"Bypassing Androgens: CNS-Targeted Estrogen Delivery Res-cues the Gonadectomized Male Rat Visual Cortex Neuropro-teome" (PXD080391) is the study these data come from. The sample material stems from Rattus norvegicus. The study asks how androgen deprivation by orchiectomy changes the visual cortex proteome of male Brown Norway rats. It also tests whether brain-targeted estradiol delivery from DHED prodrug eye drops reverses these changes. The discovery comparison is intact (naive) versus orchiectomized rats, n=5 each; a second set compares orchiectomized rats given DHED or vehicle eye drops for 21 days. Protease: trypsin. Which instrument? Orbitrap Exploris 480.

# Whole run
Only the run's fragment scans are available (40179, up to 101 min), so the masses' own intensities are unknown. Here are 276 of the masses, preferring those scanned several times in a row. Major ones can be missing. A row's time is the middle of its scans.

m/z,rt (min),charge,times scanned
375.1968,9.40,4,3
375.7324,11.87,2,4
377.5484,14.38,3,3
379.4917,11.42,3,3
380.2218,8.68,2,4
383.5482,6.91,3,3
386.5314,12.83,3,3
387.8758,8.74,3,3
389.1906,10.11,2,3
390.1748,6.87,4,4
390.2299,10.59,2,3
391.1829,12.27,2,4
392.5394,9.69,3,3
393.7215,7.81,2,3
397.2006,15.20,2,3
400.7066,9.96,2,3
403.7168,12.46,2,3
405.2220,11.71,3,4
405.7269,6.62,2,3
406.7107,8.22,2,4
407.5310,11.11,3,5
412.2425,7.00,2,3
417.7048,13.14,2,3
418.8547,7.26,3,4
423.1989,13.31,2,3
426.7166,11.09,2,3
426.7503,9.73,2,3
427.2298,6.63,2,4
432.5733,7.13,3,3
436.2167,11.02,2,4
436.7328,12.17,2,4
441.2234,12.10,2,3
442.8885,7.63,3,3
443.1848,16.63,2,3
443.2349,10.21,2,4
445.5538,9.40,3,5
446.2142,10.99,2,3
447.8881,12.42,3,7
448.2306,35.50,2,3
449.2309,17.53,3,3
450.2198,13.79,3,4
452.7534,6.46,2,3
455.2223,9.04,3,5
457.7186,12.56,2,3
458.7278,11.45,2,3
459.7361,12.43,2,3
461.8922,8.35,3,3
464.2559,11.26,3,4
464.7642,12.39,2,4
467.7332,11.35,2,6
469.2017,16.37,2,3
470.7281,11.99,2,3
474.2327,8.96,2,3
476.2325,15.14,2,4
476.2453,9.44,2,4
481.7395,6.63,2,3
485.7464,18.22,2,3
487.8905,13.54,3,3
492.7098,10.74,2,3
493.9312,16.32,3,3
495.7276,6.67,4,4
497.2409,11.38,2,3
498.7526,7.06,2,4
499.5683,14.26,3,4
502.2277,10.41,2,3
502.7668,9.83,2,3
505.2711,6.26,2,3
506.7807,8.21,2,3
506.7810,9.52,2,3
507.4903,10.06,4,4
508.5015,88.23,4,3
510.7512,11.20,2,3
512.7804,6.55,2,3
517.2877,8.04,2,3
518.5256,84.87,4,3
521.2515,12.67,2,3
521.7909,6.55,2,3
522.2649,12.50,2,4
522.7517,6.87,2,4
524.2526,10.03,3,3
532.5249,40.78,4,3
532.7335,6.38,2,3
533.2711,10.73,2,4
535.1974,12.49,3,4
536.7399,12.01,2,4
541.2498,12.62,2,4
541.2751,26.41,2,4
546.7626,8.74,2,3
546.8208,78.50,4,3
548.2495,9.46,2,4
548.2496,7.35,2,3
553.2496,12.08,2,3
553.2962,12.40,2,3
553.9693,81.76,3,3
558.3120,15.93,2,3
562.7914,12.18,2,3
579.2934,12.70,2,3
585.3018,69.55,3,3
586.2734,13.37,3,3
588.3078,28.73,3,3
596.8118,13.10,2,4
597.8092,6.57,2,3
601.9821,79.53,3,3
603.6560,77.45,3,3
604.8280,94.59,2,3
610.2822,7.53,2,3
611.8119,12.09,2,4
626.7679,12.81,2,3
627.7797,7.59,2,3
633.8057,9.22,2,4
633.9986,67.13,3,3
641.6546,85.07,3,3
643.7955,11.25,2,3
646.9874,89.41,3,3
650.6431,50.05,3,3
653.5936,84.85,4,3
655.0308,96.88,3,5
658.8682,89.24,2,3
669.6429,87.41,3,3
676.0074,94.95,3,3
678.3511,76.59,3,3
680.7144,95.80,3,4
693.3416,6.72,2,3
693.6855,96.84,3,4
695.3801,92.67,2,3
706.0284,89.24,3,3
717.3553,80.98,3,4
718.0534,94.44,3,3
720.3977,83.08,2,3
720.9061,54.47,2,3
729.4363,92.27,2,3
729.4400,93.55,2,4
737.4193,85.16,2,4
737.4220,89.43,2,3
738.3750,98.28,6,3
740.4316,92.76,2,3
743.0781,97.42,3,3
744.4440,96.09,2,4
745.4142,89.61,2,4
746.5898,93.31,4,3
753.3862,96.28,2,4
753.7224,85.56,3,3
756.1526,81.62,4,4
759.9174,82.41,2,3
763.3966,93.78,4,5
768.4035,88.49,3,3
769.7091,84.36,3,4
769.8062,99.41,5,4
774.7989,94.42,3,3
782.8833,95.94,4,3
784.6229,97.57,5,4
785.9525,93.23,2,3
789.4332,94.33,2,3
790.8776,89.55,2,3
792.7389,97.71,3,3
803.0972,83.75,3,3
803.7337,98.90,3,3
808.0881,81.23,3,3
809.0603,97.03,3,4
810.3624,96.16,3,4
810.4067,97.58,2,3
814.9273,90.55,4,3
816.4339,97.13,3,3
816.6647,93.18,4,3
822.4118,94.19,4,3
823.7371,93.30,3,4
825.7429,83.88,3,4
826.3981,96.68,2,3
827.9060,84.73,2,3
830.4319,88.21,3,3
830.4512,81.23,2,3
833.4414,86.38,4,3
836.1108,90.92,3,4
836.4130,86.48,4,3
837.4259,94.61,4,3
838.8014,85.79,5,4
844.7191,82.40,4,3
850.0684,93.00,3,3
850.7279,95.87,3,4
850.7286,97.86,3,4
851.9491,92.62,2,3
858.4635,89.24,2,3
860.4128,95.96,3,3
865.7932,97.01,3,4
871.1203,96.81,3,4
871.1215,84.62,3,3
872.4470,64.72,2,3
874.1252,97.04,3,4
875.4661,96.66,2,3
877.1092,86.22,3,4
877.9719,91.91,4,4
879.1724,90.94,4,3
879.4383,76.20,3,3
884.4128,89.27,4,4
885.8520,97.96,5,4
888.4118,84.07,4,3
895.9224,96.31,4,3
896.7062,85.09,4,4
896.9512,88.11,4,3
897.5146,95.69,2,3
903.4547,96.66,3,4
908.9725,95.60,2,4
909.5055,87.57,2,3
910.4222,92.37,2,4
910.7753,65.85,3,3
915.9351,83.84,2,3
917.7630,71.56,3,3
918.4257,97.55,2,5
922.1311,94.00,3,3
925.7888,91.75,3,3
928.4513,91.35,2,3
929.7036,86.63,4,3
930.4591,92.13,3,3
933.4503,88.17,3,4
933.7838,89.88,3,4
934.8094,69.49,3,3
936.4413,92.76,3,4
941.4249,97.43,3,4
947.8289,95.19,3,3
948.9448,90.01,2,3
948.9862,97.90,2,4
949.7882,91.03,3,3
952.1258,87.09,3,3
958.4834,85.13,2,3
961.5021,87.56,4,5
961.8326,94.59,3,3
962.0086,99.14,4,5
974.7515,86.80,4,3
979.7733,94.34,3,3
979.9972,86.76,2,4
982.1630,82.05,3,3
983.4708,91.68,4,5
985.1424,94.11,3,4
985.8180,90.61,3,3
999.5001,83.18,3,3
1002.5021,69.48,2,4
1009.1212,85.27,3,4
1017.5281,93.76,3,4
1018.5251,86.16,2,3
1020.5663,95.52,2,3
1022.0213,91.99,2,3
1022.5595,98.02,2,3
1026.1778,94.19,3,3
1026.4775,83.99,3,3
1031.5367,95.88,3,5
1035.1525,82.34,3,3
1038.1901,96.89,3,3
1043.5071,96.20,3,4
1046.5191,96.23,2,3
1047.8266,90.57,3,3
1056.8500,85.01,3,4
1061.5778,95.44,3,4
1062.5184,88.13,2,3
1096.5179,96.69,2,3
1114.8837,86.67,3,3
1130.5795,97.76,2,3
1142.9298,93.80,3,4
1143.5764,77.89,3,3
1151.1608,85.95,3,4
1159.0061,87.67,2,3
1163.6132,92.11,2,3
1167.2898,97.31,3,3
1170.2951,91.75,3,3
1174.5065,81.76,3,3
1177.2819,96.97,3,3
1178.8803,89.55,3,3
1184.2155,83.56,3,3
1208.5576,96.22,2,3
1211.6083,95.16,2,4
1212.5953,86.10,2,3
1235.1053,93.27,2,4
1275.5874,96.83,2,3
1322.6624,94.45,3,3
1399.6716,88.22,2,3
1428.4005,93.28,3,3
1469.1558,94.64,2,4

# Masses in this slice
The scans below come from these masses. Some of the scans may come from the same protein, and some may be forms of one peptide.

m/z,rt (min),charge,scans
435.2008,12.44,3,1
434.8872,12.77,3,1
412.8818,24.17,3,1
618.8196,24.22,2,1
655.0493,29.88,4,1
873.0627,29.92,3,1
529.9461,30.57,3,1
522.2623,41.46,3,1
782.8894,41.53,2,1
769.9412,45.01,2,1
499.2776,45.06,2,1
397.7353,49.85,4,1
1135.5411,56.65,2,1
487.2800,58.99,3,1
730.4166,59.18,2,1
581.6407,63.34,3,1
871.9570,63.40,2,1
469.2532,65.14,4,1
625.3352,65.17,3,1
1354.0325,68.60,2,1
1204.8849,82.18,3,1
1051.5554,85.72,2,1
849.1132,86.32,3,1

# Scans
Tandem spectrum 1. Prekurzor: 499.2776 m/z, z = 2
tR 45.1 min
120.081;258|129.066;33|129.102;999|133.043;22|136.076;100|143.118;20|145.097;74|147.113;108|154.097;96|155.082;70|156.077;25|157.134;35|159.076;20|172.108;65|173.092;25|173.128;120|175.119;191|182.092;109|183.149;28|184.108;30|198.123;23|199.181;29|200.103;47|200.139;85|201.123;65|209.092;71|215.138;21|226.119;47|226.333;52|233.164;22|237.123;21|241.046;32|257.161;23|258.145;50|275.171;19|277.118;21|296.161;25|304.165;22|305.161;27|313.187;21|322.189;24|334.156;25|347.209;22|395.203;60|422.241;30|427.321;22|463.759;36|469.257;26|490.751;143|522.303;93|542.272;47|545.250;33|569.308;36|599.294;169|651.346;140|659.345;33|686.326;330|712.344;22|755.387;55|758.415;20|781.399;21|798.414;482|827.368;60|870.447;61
Proposed sequence: AKFESLFR (99%)
Protein: Calcipressin-1 (Rcan1, Q6IN33)
Marked peaks: 120.081 = Imm-F, 175.119 = y(1), 200.139 = b(2), 305.161 = y(2)-NH3, 322.189 = y(2), 347.209 = b(3), 463.759 = y(7)^2, 522.303 = y(4), 651.346 = y(5), 659.345 = b(6)-NH3, 798.414 = y(6)

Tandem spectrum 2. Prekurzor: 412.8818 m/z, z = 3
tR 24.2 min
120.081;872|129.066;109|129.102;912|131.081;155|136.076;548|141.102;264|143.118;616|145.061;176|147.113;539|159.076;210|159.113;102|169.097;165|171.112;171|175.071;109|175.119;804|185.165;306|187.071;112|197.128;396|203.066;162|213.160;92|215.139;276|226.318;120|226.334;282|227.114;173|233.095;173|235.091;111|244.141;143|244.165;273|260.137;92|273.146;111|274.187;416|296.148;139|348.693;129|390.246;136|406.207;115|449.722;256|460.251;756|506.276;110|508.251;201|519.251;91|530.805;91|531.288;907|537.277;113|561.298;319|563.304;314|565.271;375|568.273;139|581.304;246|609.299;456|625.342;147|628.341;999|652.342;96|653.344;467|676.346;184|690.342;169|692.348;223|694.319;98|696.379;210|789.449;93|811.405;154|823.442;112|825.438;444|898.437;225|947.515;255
Proposed sequence: SRYTTPAGEVR (99%)
Protein: Aminopeptidase (Npepps, F1M9V7)
Marked peaks: 136.076 = Imm-Y, 175.119 = y(1), 227.114 = b(2)-NH3, 244.141 = b(2), 274.187 = y(2), 296.148 = b(5)-H2O^2, 460.251 = y(4), 508.251 = b(4), 531.288 = y(5), 581.304 = a(5), 609.299 = b(5), 628.341 = y(6)

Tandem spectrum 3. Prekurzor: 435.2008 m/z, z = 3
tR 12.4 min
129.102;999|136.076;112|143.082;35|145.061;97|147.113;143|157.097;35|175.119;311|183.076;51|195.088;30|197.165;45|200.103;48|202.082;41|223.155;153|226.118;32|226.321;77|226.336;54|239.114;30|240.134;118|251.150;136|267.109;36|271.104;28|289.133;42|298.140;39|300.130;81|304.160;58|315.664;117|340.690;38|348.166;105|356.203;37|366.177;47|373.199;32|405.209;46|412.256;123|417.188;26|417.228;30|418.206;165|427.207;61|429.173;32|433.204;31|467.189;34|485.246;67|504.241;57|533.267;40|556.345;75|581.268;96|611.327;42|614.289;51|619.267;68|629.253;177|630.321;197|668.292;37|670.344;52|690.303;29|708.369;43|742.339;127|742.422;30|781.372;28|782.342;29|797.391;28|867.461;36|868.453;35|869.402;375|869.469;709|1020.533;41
Proposed sequence: RAQEEADAEER (90%)
Protein: Neurosecretory protein VGF (Vgf, P20156)
Marked peaks: 175.119 = y(1), 304.160 = y(2), 356.203 = b(3), 433.204 = y(3), 485.246 = b(4), 504.241 = y(4), 614.289 = b(5), 619.267 = y(5), 668.292 = b(6)-NH3, 690.303 = y(6), 782.342 = b(7)-H2O

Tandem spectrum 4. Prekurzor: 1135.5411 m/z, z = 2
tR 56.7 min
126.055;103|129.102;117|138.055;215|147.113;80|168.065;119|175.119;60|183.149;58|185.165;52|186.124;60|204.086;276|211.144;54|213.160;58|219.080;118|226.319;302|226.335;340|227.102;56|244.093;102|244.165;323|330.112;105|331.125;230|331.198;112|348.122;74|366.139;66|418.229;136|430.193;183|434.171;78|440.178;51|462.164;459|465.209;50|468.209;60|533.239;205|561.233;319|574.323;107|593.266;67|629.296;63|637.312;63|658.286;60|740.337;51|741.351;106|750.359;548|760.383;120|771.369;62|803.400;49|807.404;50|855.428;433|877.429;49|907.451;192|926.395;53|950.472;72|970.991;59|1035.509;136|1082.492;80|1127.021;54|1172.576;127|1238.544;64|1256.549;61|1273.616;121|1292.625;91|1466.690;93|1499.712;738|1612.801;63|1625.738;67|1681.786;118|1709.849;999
Proposed sequence: MSENVPLPETHQFGEGVSSPK (99%)
Protein: Neurosecretory protein VGF (Vgf, P20156)
Marked peaks: 129.102 = y(1)-H2O, 147.113 = y(1), 183.149 = int. PL-CO, 211.144 = int. PL, 219.080 = b(2), 227.102 = int. PE, 244.093 = int. EN, 244.165 = y(2), 330.112 = b(3)-H2O, 331.125 = int. SEN, 331.198 = y(3), 348.122 = b(3), 418.229 = y(4), 430.193 = int. SENV, 434.171 = a(4), 462.164 = b(4), 465.209 = int. PETH, 533.239 = a(5), 561.233 = b(5), 574.323 = y(6), 593.266 = int. PETHQ, 637.312 = y(12)^2, 658.286 = b(6), 740.337 = int. PETHQF, 741.351 = y(14)-H2O^2, 750.359 = y(14)^2, 760.383 = y(8), 771.369 = b(7), 855.428 = y(16)^2, 907.451 = y(9), 1035.509 = y(10), 1127.021 = prec-NH3^2, 1172.576 = y(11), 1273.616 = y(12), 1499.712 = y(14), 1612.801 = y(15), 1709.849 = y(16)

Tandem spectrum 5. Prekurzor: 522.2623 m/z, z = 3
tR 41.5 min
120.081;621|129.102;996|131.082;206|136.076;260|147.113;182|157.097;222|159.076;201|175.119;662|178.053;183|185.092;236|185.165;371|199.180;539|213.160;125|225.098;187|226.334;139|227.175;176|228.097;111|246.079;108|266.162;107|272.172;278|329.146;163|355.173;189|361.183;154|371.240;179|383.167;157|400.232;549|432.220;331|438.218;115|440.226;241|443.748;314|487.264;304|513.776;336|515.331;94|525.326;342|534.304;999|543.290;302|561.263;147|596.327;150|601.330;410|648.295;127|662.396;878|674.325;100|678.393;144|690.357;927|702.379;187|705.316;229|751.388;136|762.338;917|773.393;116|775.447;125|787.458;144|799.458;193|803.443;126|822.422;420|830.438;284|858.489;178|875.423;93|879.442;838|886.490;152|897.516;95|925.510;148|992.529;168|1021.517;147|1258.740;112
Proposed sequence: RLEGSFLGGSEAGER (99%)
Protein: Neurosecretory protein VGF (Vgf, P20156)
Marked peaks: 120.081 = Imm-F, 175.119 = y(1), 361.183 = y(3), 371.240 = a(3), 432.220 = y(4), 438.218 = y(9)^2, 543.290 = b(5), 561.263 = y(5), 648.295 = y(6), 690.357 = b(6), 705.316 = y(7), 762.338 = y(8), 775.447 = a(7), 803.443 = b(7), 875.423 = y(9)

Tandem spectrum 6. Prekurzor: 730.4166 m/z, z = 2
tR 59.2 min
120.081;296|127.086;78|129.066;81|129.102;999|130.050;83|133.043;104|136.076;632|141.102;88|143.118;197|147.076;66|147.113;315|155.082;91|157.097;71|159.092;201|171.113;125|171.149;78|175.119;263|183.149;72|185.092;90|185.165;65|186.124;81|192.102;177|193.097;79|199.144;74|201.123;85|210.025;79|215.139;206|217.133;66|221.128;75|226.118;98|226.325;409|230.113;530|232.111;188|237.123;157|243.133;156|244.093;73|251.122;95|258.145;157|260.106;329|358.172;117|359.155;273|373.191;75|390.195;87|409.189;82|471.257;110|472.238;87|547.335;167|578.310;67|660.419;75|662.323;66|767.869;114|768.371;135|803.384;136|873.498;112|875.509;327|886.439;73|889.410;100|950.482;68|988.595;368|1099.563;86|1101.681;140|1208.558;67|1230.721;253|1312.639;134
Proposed sequence: TQEILSQLPFKR (99%)
Protein: Glutaredoxin-1 (Glrx, Q9ESH6)
Marked peaks: 120.081 = Imm-F, 175.119 = y(1), 230.113 = b(2), 359.155 = b(3), 472.238 = b(4), 547.335 = y(4), 660.419 = y(5), 875.509 = y(7), 988.595 = y(8), 1101.681 = y(9), 1230.721 = y(10)

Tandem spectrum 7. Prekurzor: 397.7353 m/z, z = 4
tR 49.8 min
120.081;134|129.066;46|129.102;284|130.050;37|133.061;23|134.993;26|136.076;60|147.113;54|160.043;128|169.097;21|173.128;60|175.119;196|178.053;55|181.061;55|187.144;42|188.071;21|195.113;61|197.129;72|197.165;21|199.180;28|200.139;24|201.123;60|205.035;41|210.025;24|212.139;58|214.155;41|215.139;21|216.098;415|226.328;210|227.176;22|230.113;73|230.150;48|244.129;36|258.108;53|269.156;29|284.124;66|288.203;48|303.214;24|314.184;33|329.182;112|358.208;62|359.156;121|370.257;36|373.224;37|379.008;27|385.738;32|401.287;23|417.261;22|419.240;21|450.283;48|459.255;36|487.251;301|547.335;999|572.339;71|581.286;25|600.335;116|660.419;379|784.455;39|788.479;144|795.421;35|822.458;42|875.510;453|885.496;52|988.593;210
Against scan 6, this peptide measures about 128.09 Da heavier. The peaks in common include scan 6's y(1), y(4), y(5), y(7) and y(8). Moved by the same mass: scan 6's b(2) to 358.208 (b(3) here), b(3) to 487.251 (b(4) here), b(4) to 600.335 (b(5) here).
Proposed sequence: KTQEILSQLPFKR (99%)
Protein: Glutaredoxin-1 (Glrx, Q9ESH6)
Marked peaks: 120.081 = Imm-F, 173.128 = int. LS-CO, 175.119 = y(1), 199.180 = int. IL-CO, 201.123 = int. LS, 212.139 = b(2)-H2O, 216.098 = int. SQ, 227.176 = int. IL, 230.113 = int. TQ, 230.150 = b(2), 244.129 = b(4)^2, 258.108 = int. QE, 303.214 = y(2), 329.182 = int. LSQ, 358.208 = b(3), 359.156 = int. TQE, 373.224 = int. PFK, 450.283 = y(3), 459.255 = a(4), 487.251 = b(4), 547.335 = y(4), 572.339 = a(5), 600.335 = b(5), 660.419 = y(5), 788.479 = y(6), 875.510 = y(7), 988.593 = y(8)

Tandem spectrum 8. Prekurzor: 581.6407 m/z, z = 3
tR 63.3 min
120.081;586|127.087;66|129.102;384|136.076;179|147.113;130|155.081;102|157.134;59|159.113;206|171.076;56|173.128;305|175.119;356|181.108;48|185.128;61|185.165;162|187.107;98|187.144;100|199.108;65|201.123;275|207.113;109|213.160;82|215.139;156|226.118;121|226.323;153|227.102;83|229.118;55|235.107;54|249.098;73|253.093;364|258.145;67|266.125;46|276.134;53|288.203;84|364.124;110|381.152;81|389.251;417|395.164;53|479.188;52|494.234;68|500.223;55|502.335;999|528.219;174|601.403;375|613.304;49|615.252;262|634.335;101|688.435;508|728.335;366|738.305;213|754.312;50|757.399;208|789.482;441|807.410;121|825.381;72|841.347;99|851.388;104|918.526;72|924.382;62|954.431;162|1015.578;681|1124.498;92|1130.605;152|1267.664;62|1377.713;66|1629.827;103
Proposed sequence: LSFQHDPETSVLTLR (99%)
Protein: Glucosidase II alpha subunit (Ganab, D3ZAN3)
Marked peaks: 120.081 = Imm-F, 159.113 = int. SV-CO, 173.128 = a(2), 175.119 = y(1), 185.165 = int. VL-CO, 187.107 = int. SV, 187.144 = int. LT-CO, 199.108 = int. PE-CO, 201.123 = b(2), 207.113 = int. SF-CO, 213.160 = int. VL, 215.139 = int. LT, 227.102 = int. PE, 235.107 = int. SF, 253.093 = int. HD, 266.125 = int. QH, 276.134 = int. FQ, 288.203 = y(2), 381.152 = int. QHD, 389.251 = y(3), 479.188 = int. HDPE, 500.223 = int. SFQH, 502.335 = y(4), 528.219 = int. FQHD, 601.403 = y(5), 613.304 = b(5), 634.335 = y(11)^2, 688.435 = y(6), 728.335 = b(6), 789.482 = y(7), 825.381 = b(7), 918.526 = y(8), 954.431 = b(8), 1015.578 = y(9), 1124.498 = b(10)-H2O, 1130.605 = y(10), 1267.664 = y(11), 1377.713 = y(12)-H2O, 1629.827 = y(14)

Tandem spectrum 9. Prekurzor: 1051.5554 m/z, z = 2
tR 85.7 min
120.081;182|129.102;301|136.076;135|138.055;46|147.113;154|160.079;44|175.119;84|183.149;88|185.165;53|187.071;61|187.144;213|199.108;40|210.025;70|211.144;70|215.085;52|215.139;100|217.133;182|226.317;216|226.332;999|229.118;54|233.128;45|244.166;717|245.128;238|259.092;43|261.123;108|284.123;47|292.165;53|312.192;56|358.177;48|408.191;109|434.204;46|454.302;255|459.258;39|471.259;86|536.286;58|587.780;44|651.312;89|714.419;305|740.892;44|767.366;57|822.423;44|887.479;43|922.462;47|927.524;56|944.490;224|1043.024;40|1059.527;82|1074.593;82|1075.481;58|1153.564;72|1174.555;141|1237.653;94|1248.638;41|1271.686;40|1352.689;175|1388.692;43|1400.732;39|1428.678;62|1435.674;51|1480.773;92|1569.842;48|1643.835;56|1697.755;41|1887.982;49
Proposed sequence: TLPFYKDYFNVPYPLPK (99%)
Protein: Aminopeptidase (Npepps, F1M9V7)
Marked peaks: 120.081 = Imm-F, 129.102 = y(1)-H2O, 136.076 = Imm-Y, 147.113 = y(1), 183.149 = int. LP-CO, 187.144 = a(2), 211.144 = int. LP, 215.139 = b(2), 217.133 = int. PF-CO, 233.128 = int. PY-CO, 244.166 = y(2), 245.128 = int. PF, 261.123 = int. PY, 292.165 = int. YK, 312.192 = b(3), 358.177 = int. PYP, 408.191 = int. PFY, 454.302 = y(4), 459.258 = b(4), 471.259 = int. PYPL, 536.286 = int. PFYK, 651.312 = int. PFYKD, 714.419 = y(6), 740.892 = y(12)^2, 822.423 = y(13)^2, 927.524 = y(8), 944.490 = y(15)^2, 1043.024 = prec-NH3^2, 1074.593 = y(9), 1237.653 = y(10), 1352.689 = y(11), 1388.692 = b(11), 1480.773 = y(12), 1643.835 = y(13), 1887.982 = y(15)

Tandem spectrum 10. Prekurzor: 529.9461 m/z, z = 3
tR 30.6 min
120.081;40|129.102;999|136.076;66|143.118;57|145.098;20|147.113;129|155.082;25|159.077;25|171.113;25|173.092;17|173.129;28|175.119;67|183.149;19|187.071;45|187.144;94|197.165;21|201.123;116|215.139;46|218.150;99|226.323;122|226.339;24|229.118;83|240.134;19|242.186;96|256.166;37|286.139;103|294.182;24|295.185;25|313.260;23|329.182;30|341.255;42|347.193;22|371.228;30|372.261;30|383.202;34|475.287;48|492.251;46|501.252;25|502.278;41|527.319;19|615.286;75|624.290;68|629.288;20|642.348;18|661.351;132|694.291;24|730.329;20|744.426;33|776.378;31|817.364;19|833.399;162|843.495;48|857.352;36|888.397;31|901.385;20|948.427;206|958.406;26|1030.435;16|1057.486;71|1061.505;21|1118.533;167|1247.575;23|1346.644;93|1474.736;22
Proposed sequence: LKVEGLDGDGEKEAK (99%)
Protein: Alpha-2-macroglobulin receptor-associated protein (Lrpap1, Q99068)
Marked peaks: 129.102 = y(1)-H2O, 147.113 = y(1), 201.123 = y(2)-NH3, 218.150 = y(2), 242.186 = b(2), 286.139 = int. VEG, 313.260 = a(3), 329.182 = y(3)-H2O, 341.255 = b(3), 347.193 = y(3), 475.287 = y(4), 492.251 = y(14)^3, 527.319 = b(5), 615.286 = y(12)-H2O^2, 624.290 = y(12)^2, 661.351 = y(6), 776.378 = y(7), 833.399 = y(8), 948.427 = y(9), 1061.505 = y(10), 1118.533 = y(11), 1247.575 = y(12), 1346.644 = y(13), 1474.736 = y(14)

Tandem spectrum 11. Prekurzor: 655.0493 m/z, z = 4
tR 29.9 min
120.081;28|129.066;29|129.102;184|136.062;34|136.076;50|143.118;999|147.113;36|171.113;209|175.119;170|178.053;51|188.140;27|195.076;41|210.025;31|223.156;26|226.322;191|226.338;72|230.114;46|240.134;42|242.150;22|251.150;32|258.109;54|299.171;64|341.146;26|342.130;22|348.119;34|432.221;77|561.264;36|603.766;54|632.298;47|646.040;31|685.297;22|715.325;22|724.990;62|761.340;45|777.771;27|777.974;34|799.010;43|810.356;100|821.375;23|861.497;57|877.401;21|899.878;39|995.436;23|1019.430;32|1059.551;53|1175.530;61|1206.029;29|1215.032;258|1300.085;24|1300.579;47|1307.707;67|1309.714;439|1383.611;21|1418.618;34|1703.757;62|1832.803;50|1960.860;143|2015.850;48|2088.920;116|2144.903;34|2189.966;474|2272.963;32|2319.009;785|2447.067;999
Proposed sequence: GLQETQQERENEREEEAEQER (99%)
Protein: Neurosecretory protein VGF (Vgf, P20156)
Marked peaks: 143.118 = a(2), 171.113 = b(2), 175.119 = y(1), 230.114 = int. TQ, 242.150 = int. LQ, 258.109 = int. QE, 299.171 = b(3), 432.221 = y(3), 561.264 = y(4), 632.298 = y(5), 761.340 = y(6), 1019.430 = y(8), 1175.530 = y(9), 1215.032 = y(19)-H2O^2, 1418.618 = y(11), 1703.757 = y(13), 1832.803 = y(14), 1960.860 = y(15), 2088.920 = y(16), 2189.966 = y(17), 2319.009 = y(18), 2447.067 = y(19)

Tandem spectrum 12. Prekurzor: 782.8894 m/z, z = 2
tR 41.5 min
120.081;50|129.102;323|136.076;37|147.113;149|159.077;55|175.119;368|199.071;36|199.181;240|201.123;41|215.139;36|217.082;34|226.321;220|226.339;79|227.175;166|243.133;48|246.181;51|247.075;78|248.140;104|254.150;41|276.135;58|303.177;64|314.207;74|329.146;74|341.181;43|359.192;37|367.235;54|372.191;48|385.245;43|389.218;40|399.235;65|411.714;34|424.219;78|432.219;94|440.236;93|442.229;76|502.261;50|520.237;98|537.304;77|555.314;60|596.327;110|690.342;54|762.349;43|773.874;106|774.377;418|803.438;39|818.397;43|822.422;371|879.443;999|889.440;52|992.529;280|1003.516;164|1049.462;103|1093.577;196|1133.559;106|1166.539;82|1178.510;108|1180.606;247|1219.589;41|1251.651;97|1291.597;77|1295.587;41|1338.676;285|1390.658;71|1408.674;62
Same neutral mass as scan 5, in a different charge state and at about the same time. Shared peaks include that scan's b(7), y(1) and y(4).
Proposed sequence: RLEGSFLGGSEAGER (90%)
Protein: Neurosecretory protein VGF (Vgf, P20156)
Marked peaks: 120.081 = Imm-F, 175.119 = y(1), 399.235 = b(3), 432.219 = y(4), 774.377 = prec-NH3^2, 803.438 = b(7), 1133.559 = b(11), 1166.539 = y(12), 1295.587 = y(13), 1390.658 = b(14), 1408.674 = y(14)
Probable co-eluting peptide: QFLEC[+57.0215]AQNQSDVK/2 at m/z 783.86, with 147.113 = y(1), 246.181 = y(2), 276.135 = b(2), 389.218 = b(3), 690.342 = y(6), 818.397 = y(7), 889.440 = y(8), 1049.462 = y(9), 1178.510 = y(10), 1291.597 = y(11)

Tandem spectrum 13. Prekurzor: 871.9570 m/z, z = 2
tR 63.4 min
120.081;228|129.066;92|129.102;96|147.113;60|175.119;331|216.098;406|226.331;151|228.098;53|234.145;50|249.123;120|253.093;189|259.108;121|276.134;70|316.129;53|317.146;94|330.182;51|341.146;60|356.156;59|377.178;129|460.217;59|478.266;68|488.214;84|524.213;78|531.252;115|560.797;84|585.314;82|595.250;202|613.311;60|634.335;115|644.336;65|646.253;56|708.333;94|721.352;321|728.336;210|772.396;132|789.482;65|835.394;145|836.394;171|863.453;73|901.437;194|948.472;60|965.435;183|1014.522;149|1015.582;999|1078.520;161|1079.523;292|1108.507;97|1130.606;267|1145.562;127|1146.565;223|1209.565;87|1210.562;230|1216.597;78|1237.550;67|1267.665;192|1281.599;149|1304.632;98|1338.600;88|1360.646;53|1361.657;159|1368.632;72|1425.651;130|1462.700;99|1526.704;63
Same neutral mass as scan 8, in a different charge state and at about the same time. The peaks in common include scan 8's b(5), b(6), y(1), y(7), y(9), y(10), y(11) and y(11)^2.
Proposed sequence: LSFQHDPETSVLTLR (90%)
Protein: Glucosidase II alpha subunit (Ganab, D3ZAN3)
Marked peaks: 120.081 = Imm-F, 175.119 = y(1), 330.182 = b(3)-H2O, 585.314 = a(5), 613.311 = b(5), 634.335 = y(11)^2, 728.336 = b(6), 789.482 = y(7), 1015.582 = y(9), 1130.606 = y(10), 1267.665 = y(11)

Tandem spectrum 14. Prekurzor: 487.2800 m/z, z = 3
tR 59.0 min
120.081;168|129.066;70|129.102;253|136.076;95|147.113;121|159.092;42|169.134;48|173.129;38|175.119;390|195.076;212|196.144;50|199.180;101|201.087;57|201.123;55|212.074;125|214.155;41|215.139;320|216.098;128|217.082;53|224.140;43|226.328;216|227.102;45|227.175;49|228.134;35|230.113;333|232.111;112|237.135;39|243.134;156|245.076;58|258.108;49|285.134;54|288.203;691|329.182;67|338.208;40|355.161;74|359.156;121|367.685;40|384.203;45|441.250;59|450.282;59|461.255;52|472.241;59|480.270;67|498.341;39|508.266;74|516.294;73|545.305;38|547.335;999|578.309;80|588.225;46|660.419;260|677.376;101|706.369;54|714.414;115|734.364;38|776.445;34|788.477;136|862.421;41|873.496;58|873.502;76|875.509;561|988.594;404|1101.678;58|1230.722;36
Same neutral mass as scan 6, in a different charge state and at about the same time. The peaks in common include scan 6's b(4), y(1), y(4), y(5), y(7), y(8), y(9) and y(10).
Proposed sequence: TQEILSQLPFKR (99%)
Protein: Glutaredoxin-1 (Glrx, Q9ESH6)
Marked peaks: 120.081 = Imm-F, 173.129 = int. LS-CO, 175.119 = y(1), 199.180 = int. IL-CO, 201.123 = int. LS, 215.139 = int. EI-CO, 216.098 = int. SQ, 227.175 = int. IL, 230.113 = b(2), 243.134 = int. EI, 258.108 = int. QE, 329.182 = int. LSQ, 359.156 = b(3), 450.282 = y(3), 472.241 = b(4), 547.335 = y(4), 660.419 = y(5), 788.477 = y(6), 875.509 = y(7), 988.594 = y(8), 1101.678 = y(9), 1230.722 = y(10)

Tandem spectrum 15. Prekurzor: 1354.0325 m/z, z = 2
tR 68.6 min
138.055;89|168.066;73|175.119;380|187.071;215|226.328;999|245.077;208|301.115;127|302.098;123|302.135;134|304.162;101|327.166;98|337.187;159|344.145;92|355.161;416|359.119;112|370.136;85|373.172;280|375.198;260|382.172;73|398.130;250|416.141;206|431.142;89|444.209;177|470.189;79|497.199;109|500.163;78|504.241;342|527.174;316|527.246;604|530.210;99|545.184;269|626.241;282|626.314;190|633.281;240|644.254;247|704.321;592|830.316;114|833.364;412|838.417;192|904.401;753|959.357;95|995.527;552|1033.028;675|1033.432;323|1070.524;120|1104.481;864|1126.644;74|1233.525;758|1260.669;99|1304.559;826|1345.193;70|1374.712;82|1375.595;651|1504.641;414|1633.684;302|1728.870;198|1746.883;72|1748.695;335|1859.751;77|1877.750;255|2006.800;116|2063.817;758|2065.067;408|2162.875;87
Proposed sequence: GGGEDEVGEEDEEAAEAEAEAEEAER (99%)
Protein: Neurosecretory protein VGF (Vgf, P20156)
Marked peaks: 175.119 = y(1), 187.071 = int. GE, 245.077 = int. ED, 301.115 = b(4), 302.098 = int. GED, 304.162 = y(2), 344.145 = int. DEV, 359.119 = int. GGED, 375.198 = y(3), 398.130 = b(5)-H2O, 416.141 = b(5), 431.142 = int. GEDE, 504.241 = y(4), 527.174 = b(6)-H2O, 545.184 = b(6), 626.241 = b(7)-H2O, 633.281 = y(5), 644.254 = b(7), 704.321 = y(6), 830.316 = b(9), 833.364 = y(7), 904.401 = y(8), 959.357 = b(10), 1104.481 = y(10), 1233.525 = y(11), 1304.559 = y(12), 1375.595 = y(13), 1504.641 = y(14), 1633.684 = y(15), 1748.695 = y(16), 1859.751 = y(17)-H2O, 1877.750 = y(17), 2006.800 = y(18), 2063.817 = y(19), 2162.875 = y(20)

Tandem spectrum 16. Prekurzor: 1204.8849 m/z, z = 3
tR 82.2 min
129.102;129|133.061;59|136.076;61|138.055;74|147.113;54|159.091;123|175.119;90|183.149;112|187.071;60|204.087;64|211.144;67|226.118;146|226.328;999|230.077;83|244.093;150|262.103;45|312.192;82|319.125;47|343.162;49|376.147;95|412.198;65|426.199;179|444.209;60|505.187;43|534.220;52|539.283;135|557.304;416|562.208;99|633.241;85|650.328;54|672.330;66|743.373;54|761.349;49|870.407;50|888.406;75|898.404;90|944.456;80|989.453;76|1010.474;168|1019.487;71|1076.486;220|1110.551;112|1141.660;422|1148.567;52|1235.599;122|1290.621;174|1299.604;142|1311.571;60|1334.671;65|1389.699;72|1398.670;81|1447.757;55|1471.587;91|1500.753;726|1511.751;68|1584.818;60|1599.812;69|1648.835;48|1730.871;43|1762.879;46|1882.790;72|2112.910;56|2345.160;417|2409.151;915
Proposed sequence: KFC[+57.0215]ASGPYVGEDC[+57.0215]PQWMVPITISTSEDPNQAK (90%)
Protein: Aminopeptidase (Npepps, F1M9V7)
Marked peaks: 129.102 = y(1)-H2O, 136.076 = Imm-Y, 147.113 = y(1), 159.091 = Imm-W, 312.192 = int. PIT, 412.198 = int. PQW, 557.304 = y(5), 672.330 = y(6), 888.406 = y(8), 989.453 = y(9), 1010.474 = b(9), 1076.486 = y(10), 1290.621 = y(12), 1311.571 = b(12), 1471.587 = b(13), 1500.753 = y(14), 1599.812 = y(15), 1730.871 = y(16), 1882.790 = b(16), 2112.910 = b(18)

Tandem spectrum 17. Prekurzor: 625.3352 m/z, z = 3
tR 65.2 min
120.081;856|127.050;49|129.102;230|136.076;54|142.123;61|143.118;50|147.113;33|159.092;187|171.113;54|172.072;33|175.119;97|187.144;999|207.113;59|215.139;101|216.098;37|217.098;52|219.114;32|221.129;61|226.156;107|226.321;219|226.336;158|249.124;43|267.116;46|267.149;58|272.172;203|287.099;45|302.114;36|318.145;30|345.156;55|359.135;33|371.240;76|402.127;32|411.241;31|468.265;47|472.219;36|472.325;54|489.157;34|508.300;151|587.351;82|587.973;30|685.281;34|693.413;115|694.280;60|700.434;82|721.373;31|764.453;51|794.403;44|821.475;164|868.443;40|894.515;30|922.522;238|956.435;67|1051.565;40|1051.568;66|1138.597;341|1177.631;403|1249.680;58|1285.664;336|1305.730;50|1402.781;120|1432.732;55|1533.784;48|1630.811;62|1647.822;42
Proposed sequence: LGWDPKPGEGHLDALLR (99%)
Protein: Aminopeptidase (Npepps, F1M9V7)
Marked peaks: 143.118 = a(2), 159.092 = Imm-W, 171.113 = b(2), 175.119 = y(1), 472.219 = b(4), 472.325 = y(4), 587.351 = y(5), 700.434 = y(6), 894.515 = y(8), 1177.631 = y(11), 1305.730 = y(12), 1402.781 = y(13)

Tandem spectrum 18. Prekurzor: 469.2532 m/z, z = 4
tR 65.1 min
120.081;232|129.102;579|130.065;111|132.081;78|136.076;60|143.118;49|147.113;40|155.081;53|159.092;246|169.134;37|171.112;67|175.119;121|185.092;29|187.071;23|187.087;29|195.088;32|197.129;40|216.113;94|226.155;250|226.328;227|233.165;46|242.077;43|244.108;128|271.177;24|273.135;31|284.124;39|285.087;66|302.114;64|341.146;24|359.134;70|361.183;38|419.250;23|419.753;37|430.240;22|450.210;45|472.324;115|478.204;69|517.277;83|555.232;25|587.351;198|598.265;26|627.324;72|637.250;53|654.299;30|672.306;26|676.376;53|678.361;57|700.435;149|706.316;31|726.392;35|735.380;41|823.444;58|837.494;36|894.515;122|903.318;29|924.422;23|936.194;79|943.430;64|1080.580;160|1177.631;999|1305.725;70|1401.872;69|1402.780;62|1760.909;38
Same neutral mass as scan 17, at another charge and at about the same time. Recurring here: scan 17's y(1), y(4), y(5), y(6), y(8), y(11), y(12) and y(13).
Proposed sequence: LGWDPKPGEGHLDALLR (99%)
Protein: Aminopeptidase (Npepps, F1M9V7)
Marked peaks: 143.118 = a(2), 155.081 = int. PG, 159.092 = Imm-W, 171.112 = b(2), 175.119 = y(1), 187.071 = int. GE, 195.088 = int. GH, 216.113 = int. GW-CO, 226.155 = int. PK, 244.108 = int. GW, 271.177 = y(2)-NH3, 284.124 = int. PGE, 302.114 = int. WD, 341.146 = int. PGEG, 359.134 = int. GWD, 419.250 = y(7)^2, 472.324 = y(4), 478.204 = int. PGEGH, 587.351 = y(5), 700.435 = y(6), 837.494 = y(7), 894.515 = y(8), 1080.580 = y(10), 1177.631 = y(11), 1305.725 = y(12), 1402.780 = y(13), 1760.909 = y(16)

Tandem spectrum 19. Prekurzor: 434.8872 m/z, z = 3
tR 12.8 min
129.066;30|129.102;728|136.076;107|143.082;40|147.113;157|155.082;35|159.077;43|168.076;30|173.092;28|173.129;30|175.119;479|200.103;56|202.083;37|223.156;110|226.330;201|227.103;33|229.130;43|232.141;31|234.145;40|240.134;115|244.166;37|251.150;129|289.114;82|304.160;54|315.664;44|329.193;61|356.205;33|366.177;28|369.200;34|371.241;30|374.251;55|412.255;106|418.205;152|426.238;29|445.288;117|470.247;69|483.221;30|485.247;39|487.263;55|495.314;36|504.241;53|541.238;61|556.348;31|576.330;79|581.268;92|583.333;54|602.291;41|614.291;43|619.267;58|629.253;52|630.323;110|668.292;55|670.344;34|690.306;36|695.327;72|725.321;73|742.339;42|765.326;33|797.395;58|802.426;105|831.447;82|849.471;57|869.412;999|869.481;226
Proposed sequence: EKNEPEMAAKR (99%)
Protein: Alpha-2-macroglobulin receptor-associated protein (Lrpap1, Q99068)
Marked peaks: 175.119 = y(1), 240.134 = b(2)-H2O, 374.251 = y(3), 445.288 = y(4), 483.221 = b(4)-H2O, 576.330 = y(5), 802.426 = y(7)
Probable co-eluting peptide: RAQEEADAEER/3 at m/z 435.20, with 304.160 = y(2), 356.205 = b(3), 485.247 = b(4), 504.241 = y(4), 614.291 = b(5), 619.267 = y(5), 690.306 = y(6)

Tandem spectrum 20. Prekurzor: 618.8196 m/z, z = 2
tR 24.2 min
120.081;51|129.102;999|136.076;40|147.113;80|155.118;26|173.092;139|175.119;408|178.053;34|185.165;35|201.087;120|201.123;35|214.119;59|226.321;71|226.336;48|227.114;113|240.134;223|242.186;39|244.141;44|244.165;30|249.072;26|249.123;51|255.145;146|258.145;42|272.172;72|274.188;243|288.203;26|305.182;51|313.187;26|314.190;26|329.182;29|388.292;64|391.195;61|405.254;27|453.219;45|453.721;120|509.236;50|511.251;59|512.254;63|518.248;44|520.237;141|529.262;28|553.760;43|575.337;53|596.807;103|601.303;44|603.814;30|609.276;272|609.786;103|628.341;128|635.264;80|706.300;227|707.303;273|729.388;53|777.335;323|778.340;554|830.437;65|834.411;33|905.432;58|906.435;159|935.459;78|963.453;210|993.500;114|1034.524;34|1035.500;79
Same neutral mass as scan 2, at another charge and at about the same time. Shared peaks include that scan's b(2), y(1), y(2) and y(6).
Proposed sequence: SRYTTPAGEVR (99%)
Protein: Aminopeptidase (Npepps, F1M9V7)
Marked peaks: 136.076 = Imm-Y, 175.119 = y(1), 227.114 = b(2)-NH3, 244.141 = b(2), 274.188 = y(2), 628.341 = y(6), 729.388 = y(7), 830.437 = y(8), 834.411 = b(8), 935.459 = a(9), 963.453 = b(9), 993.500 = y(9)

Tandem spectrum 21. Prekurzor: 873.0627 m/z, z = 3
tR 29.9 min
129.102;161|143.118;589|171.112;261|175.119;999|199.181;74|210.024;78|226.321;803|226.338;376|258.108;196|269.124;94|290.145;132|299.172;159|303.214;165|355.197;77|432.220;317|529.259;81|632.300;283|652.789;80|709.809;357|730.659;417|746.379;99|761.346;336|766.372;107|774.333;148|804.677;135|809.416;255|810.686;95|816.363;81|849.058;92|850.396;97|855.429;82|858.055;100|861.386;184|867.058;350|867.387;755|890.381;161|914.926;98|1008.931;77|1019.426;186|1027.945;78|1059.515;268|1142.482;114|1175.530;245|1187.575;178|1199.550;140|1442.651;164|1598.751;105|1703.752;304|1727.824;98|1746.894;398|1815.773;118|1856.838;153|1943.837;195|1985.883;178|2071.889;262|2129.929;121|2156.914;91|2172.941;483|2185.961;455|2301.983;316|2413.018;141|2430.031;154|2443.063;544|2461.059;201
The same neutral mass as scan 11, at another charge and at about the same time. Shared peaks include scan 11's b(3), y(1), y(3), y(5), y(6), y(8), y(9) and y(13).
Proposed sequence: GLQETQQERENEREEEAEQER (99%)
Protein: Neurosecretory protein VGF (Vgf, P20156)
Marked peaks: 143.118 = a(2), 171.112 = b(2), 175.119 = y(1), 258.108 = int. QE, 299.172 = b(3), 432.220 = y(3), 529.259 = b(5), 632.300 = y(5), 652.789 = y(10)^2, 709.809 = y(11)^2, 761.346 = y(6), 774.333 = y(12)^2, 816.363 = y(19)^3, 867.058 = prec-H2O^3, 867.387 = prec-NH3^3, 890.381 = y(7), 1019.426 = y(8), 1175.530 = y(9), 1442.651 = b(12), 1598.751 = b(13), 1703.752 = y(13), 1815.773 = y(14)-NH3, 1856.838 = b(15), 1943.837 = y(15)-NH3, 1985.883 = b(16), 2071.889 = y(16)-NH3, 2172.941 = y(17)-NH3, 2185.961 = b(18), 2301.983 = y(18)-NH3, 2430.031 = y(19)-NH3, 2443.063 = b(20)

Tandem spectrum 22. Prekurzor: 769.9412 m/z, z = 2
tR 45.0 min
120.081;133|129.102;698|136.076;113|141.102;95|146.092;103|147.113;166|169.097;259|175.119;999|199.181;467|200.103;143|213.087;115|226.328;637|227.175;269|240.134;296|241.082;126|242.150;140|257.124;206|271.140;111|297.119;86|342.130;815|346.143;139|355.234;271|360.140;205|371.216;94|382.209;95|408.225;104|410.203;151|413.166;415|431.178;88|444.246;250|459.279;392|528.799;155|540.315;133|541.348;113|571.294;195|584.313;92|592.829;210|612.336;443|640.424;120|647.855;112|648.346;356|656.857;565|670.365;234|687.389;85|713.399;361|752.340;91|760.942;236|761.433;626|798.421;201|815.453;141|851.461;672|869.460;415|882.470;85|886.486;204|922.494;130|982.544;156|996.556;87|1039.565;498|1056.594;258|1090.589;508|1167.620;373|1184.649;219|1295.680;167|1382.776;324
Proposed sequence: LLQQGLAQVEAGRR (99%)
Protein: Neurosecretory protein VGF (Vgf, P20156)
Marked peaks: 175.119 = y(1), 199.181 = a(2), 200.103 = int. AQ, 227.175 = b(2), 242.150 = int. LQ, 257.124 = int. QQ, 355.234 = b(3), 371.216 = y(3)-NH3, 408.225 = y(7)^2, 459.279 = y(4), 528.799 = y(10)^2, 540.315 = b(5), 571.294 = y(5)-NH3, 584.313 = y(11)-NH3^2, 592.829 = y(11)^2, 647.855 = y(12)-H2O^2, 648.346 = y(12)-NH3^2, 656.857 = y(12)^2, 670.365 = y(6)-NH3, 687.389 = y(6), 713.399 = y(13)^2, 760.942 = prec-H2O^2, 761.433 = prec-NH3^2, 798.421 = y(7)-NH3, 815.453 = y(7), 869.460 = y(8)-NH3, 886.486 = y(8), 982.544 = y(9)-NH3, 1039.565 = y(10)-NH3, 1056.594 = y(10), 1167.620 = y(11)-NH3, 1184.649 = y(11), 1295.680 = y(12)-NH3

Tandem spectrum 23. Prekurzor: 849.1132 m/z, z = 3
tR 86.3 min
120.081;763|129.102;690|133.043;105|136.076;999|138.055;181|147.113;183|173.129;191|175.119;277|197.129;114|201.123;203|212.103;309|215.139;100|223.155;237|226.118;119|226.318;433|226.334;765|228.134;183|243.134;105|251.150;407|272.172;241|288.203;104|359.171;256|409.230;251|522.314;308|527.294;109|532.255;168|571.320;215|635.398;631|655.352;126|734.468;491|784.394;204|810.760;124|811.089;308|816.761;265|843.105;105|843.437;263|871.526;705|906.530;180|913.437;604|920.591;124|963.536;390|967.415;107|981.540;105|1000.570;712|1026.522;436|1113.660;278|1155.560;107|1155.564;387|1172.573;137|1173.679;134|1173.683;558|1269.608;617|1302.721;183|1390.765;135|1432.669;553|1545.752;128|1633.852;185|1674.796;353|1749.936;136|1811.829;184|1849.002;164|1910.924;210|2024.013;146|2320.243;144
Proposed sequence: RLQEQEELENYIEHVLLHRP (99%)
Protein: Neurosecretory protein VGF (Vgf, P20156)
Marked peaks: 136.076 = Imm-Y, 215.139 = int. EL-CO, 223.155 = int. LH-CO, 243.134 = int. EL, 251.150 = int. LH, 272.172 = y(2), 409.230 = y(3), 522.314 = y(4), 527.294 = b(4), 635.398 = y(5), 655.352 = b(5), 734.468 = y(6), 784.394 = b(6), 843.105 = prec-H2O^3, 843.437 = prec-NH3^3, 871.526 = y(7), 913.437 = b(7), 1000.570 = y(8), 1026.522 = b(8), 1113.660 = y(9), 1155.564 = b(9), 1269.608 = b(10), 1390.765 = y(11), 1432.669 = b(11), 1545.752 = b(12), 1674.796 = b(13), 1910.924 = b(15), 2024.013 = b(16)

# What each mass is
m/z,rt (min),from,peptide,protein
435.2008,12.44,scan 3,RAQEEADAEER,Vgf
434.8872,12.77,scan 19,EKNEPEMAAKR,Lrpap1
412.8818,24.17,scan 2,SRYTTPAGEVR,Npepps
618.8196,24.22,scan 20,SRYTTPAGEVR,Npepps
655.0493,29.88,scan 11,GLQETQQERENEREEEAEQER,Vgf
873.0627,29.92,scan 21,GLQETQQERENEREEEAEQER,Vgf
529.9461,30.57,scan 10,LKVEGLDGDGEKEAK,Lrpap1
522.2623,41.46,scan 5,RLEGSFLGGSEAGER,Vgf
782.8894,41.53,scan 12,RLEGSFLGGSEAGER,Vgf
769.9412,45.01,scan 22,LLQQGLAQVEAGRR,Vgf
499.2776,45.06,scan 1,AKFESLFR,Rcan1
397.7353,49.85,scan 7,KTQEILSQLPFKR,Glrx
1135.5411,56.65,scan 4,MSENVPLPETHQFGEGVSSPK,Vgf
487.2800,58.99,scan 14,TQEILSQLPFKR,Glrx
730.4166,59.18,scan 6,TQEILSQLPFKR,Glrx
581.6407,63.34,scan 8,LSFQHDPETSVLTLR,Ganab
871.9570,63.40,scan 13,LSFQHDPETSVLTLR,Ganab
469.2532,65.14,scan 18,LGWDPKPGEGHLDALLR,Npepps
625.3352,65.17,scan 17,LGWDPKPGEGHLDALLR,Npepps
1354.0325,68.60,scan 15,GGGEDEVGEEDEEAAEAEAEAEEAER,Vgf
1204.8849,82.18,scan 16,KFC[+57.0215]ASGPYVGEDC[+57.0215]PQWMVPITISTSEDPNQAK,Npepps
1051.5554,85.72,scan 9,TLPFYKDYFNVPYPLPK,Npepps
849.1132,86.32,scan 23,RLQEQEELENYIEHVLLHRP,Vgf

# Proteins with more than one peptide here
- Scans 2, 9, 16, 17, 18 and 20: 4 peptides of Aminopeptidase (Npepps, F1M9V7). These scans cover residues 163-173, 289-305, 526-557 and 691-707 of its 920 residues.
- Scans 3, 4, 5, 11, 12, 15, 21, 22 and 23: 7 peptides of Neurosecretory protein VGF (Vgf, P20156). These scans cover residues 238-258, 284-312, 353-373, 375-400 and 587-617 of its 617 residues.
- Scans 6, 7 and 14: 2 peptides of Glutaredoxin-1 (Glrx, Q9ESH6). These scans cover residues 28-40 of its 107 residues.
- Scans 10 and 19: 2 peptides of Alpha-2-macroglobulin receptor-associated protein (Lrpap1, Q99068). These scans cover residues 41-51 and 99-113 of its 360 residues.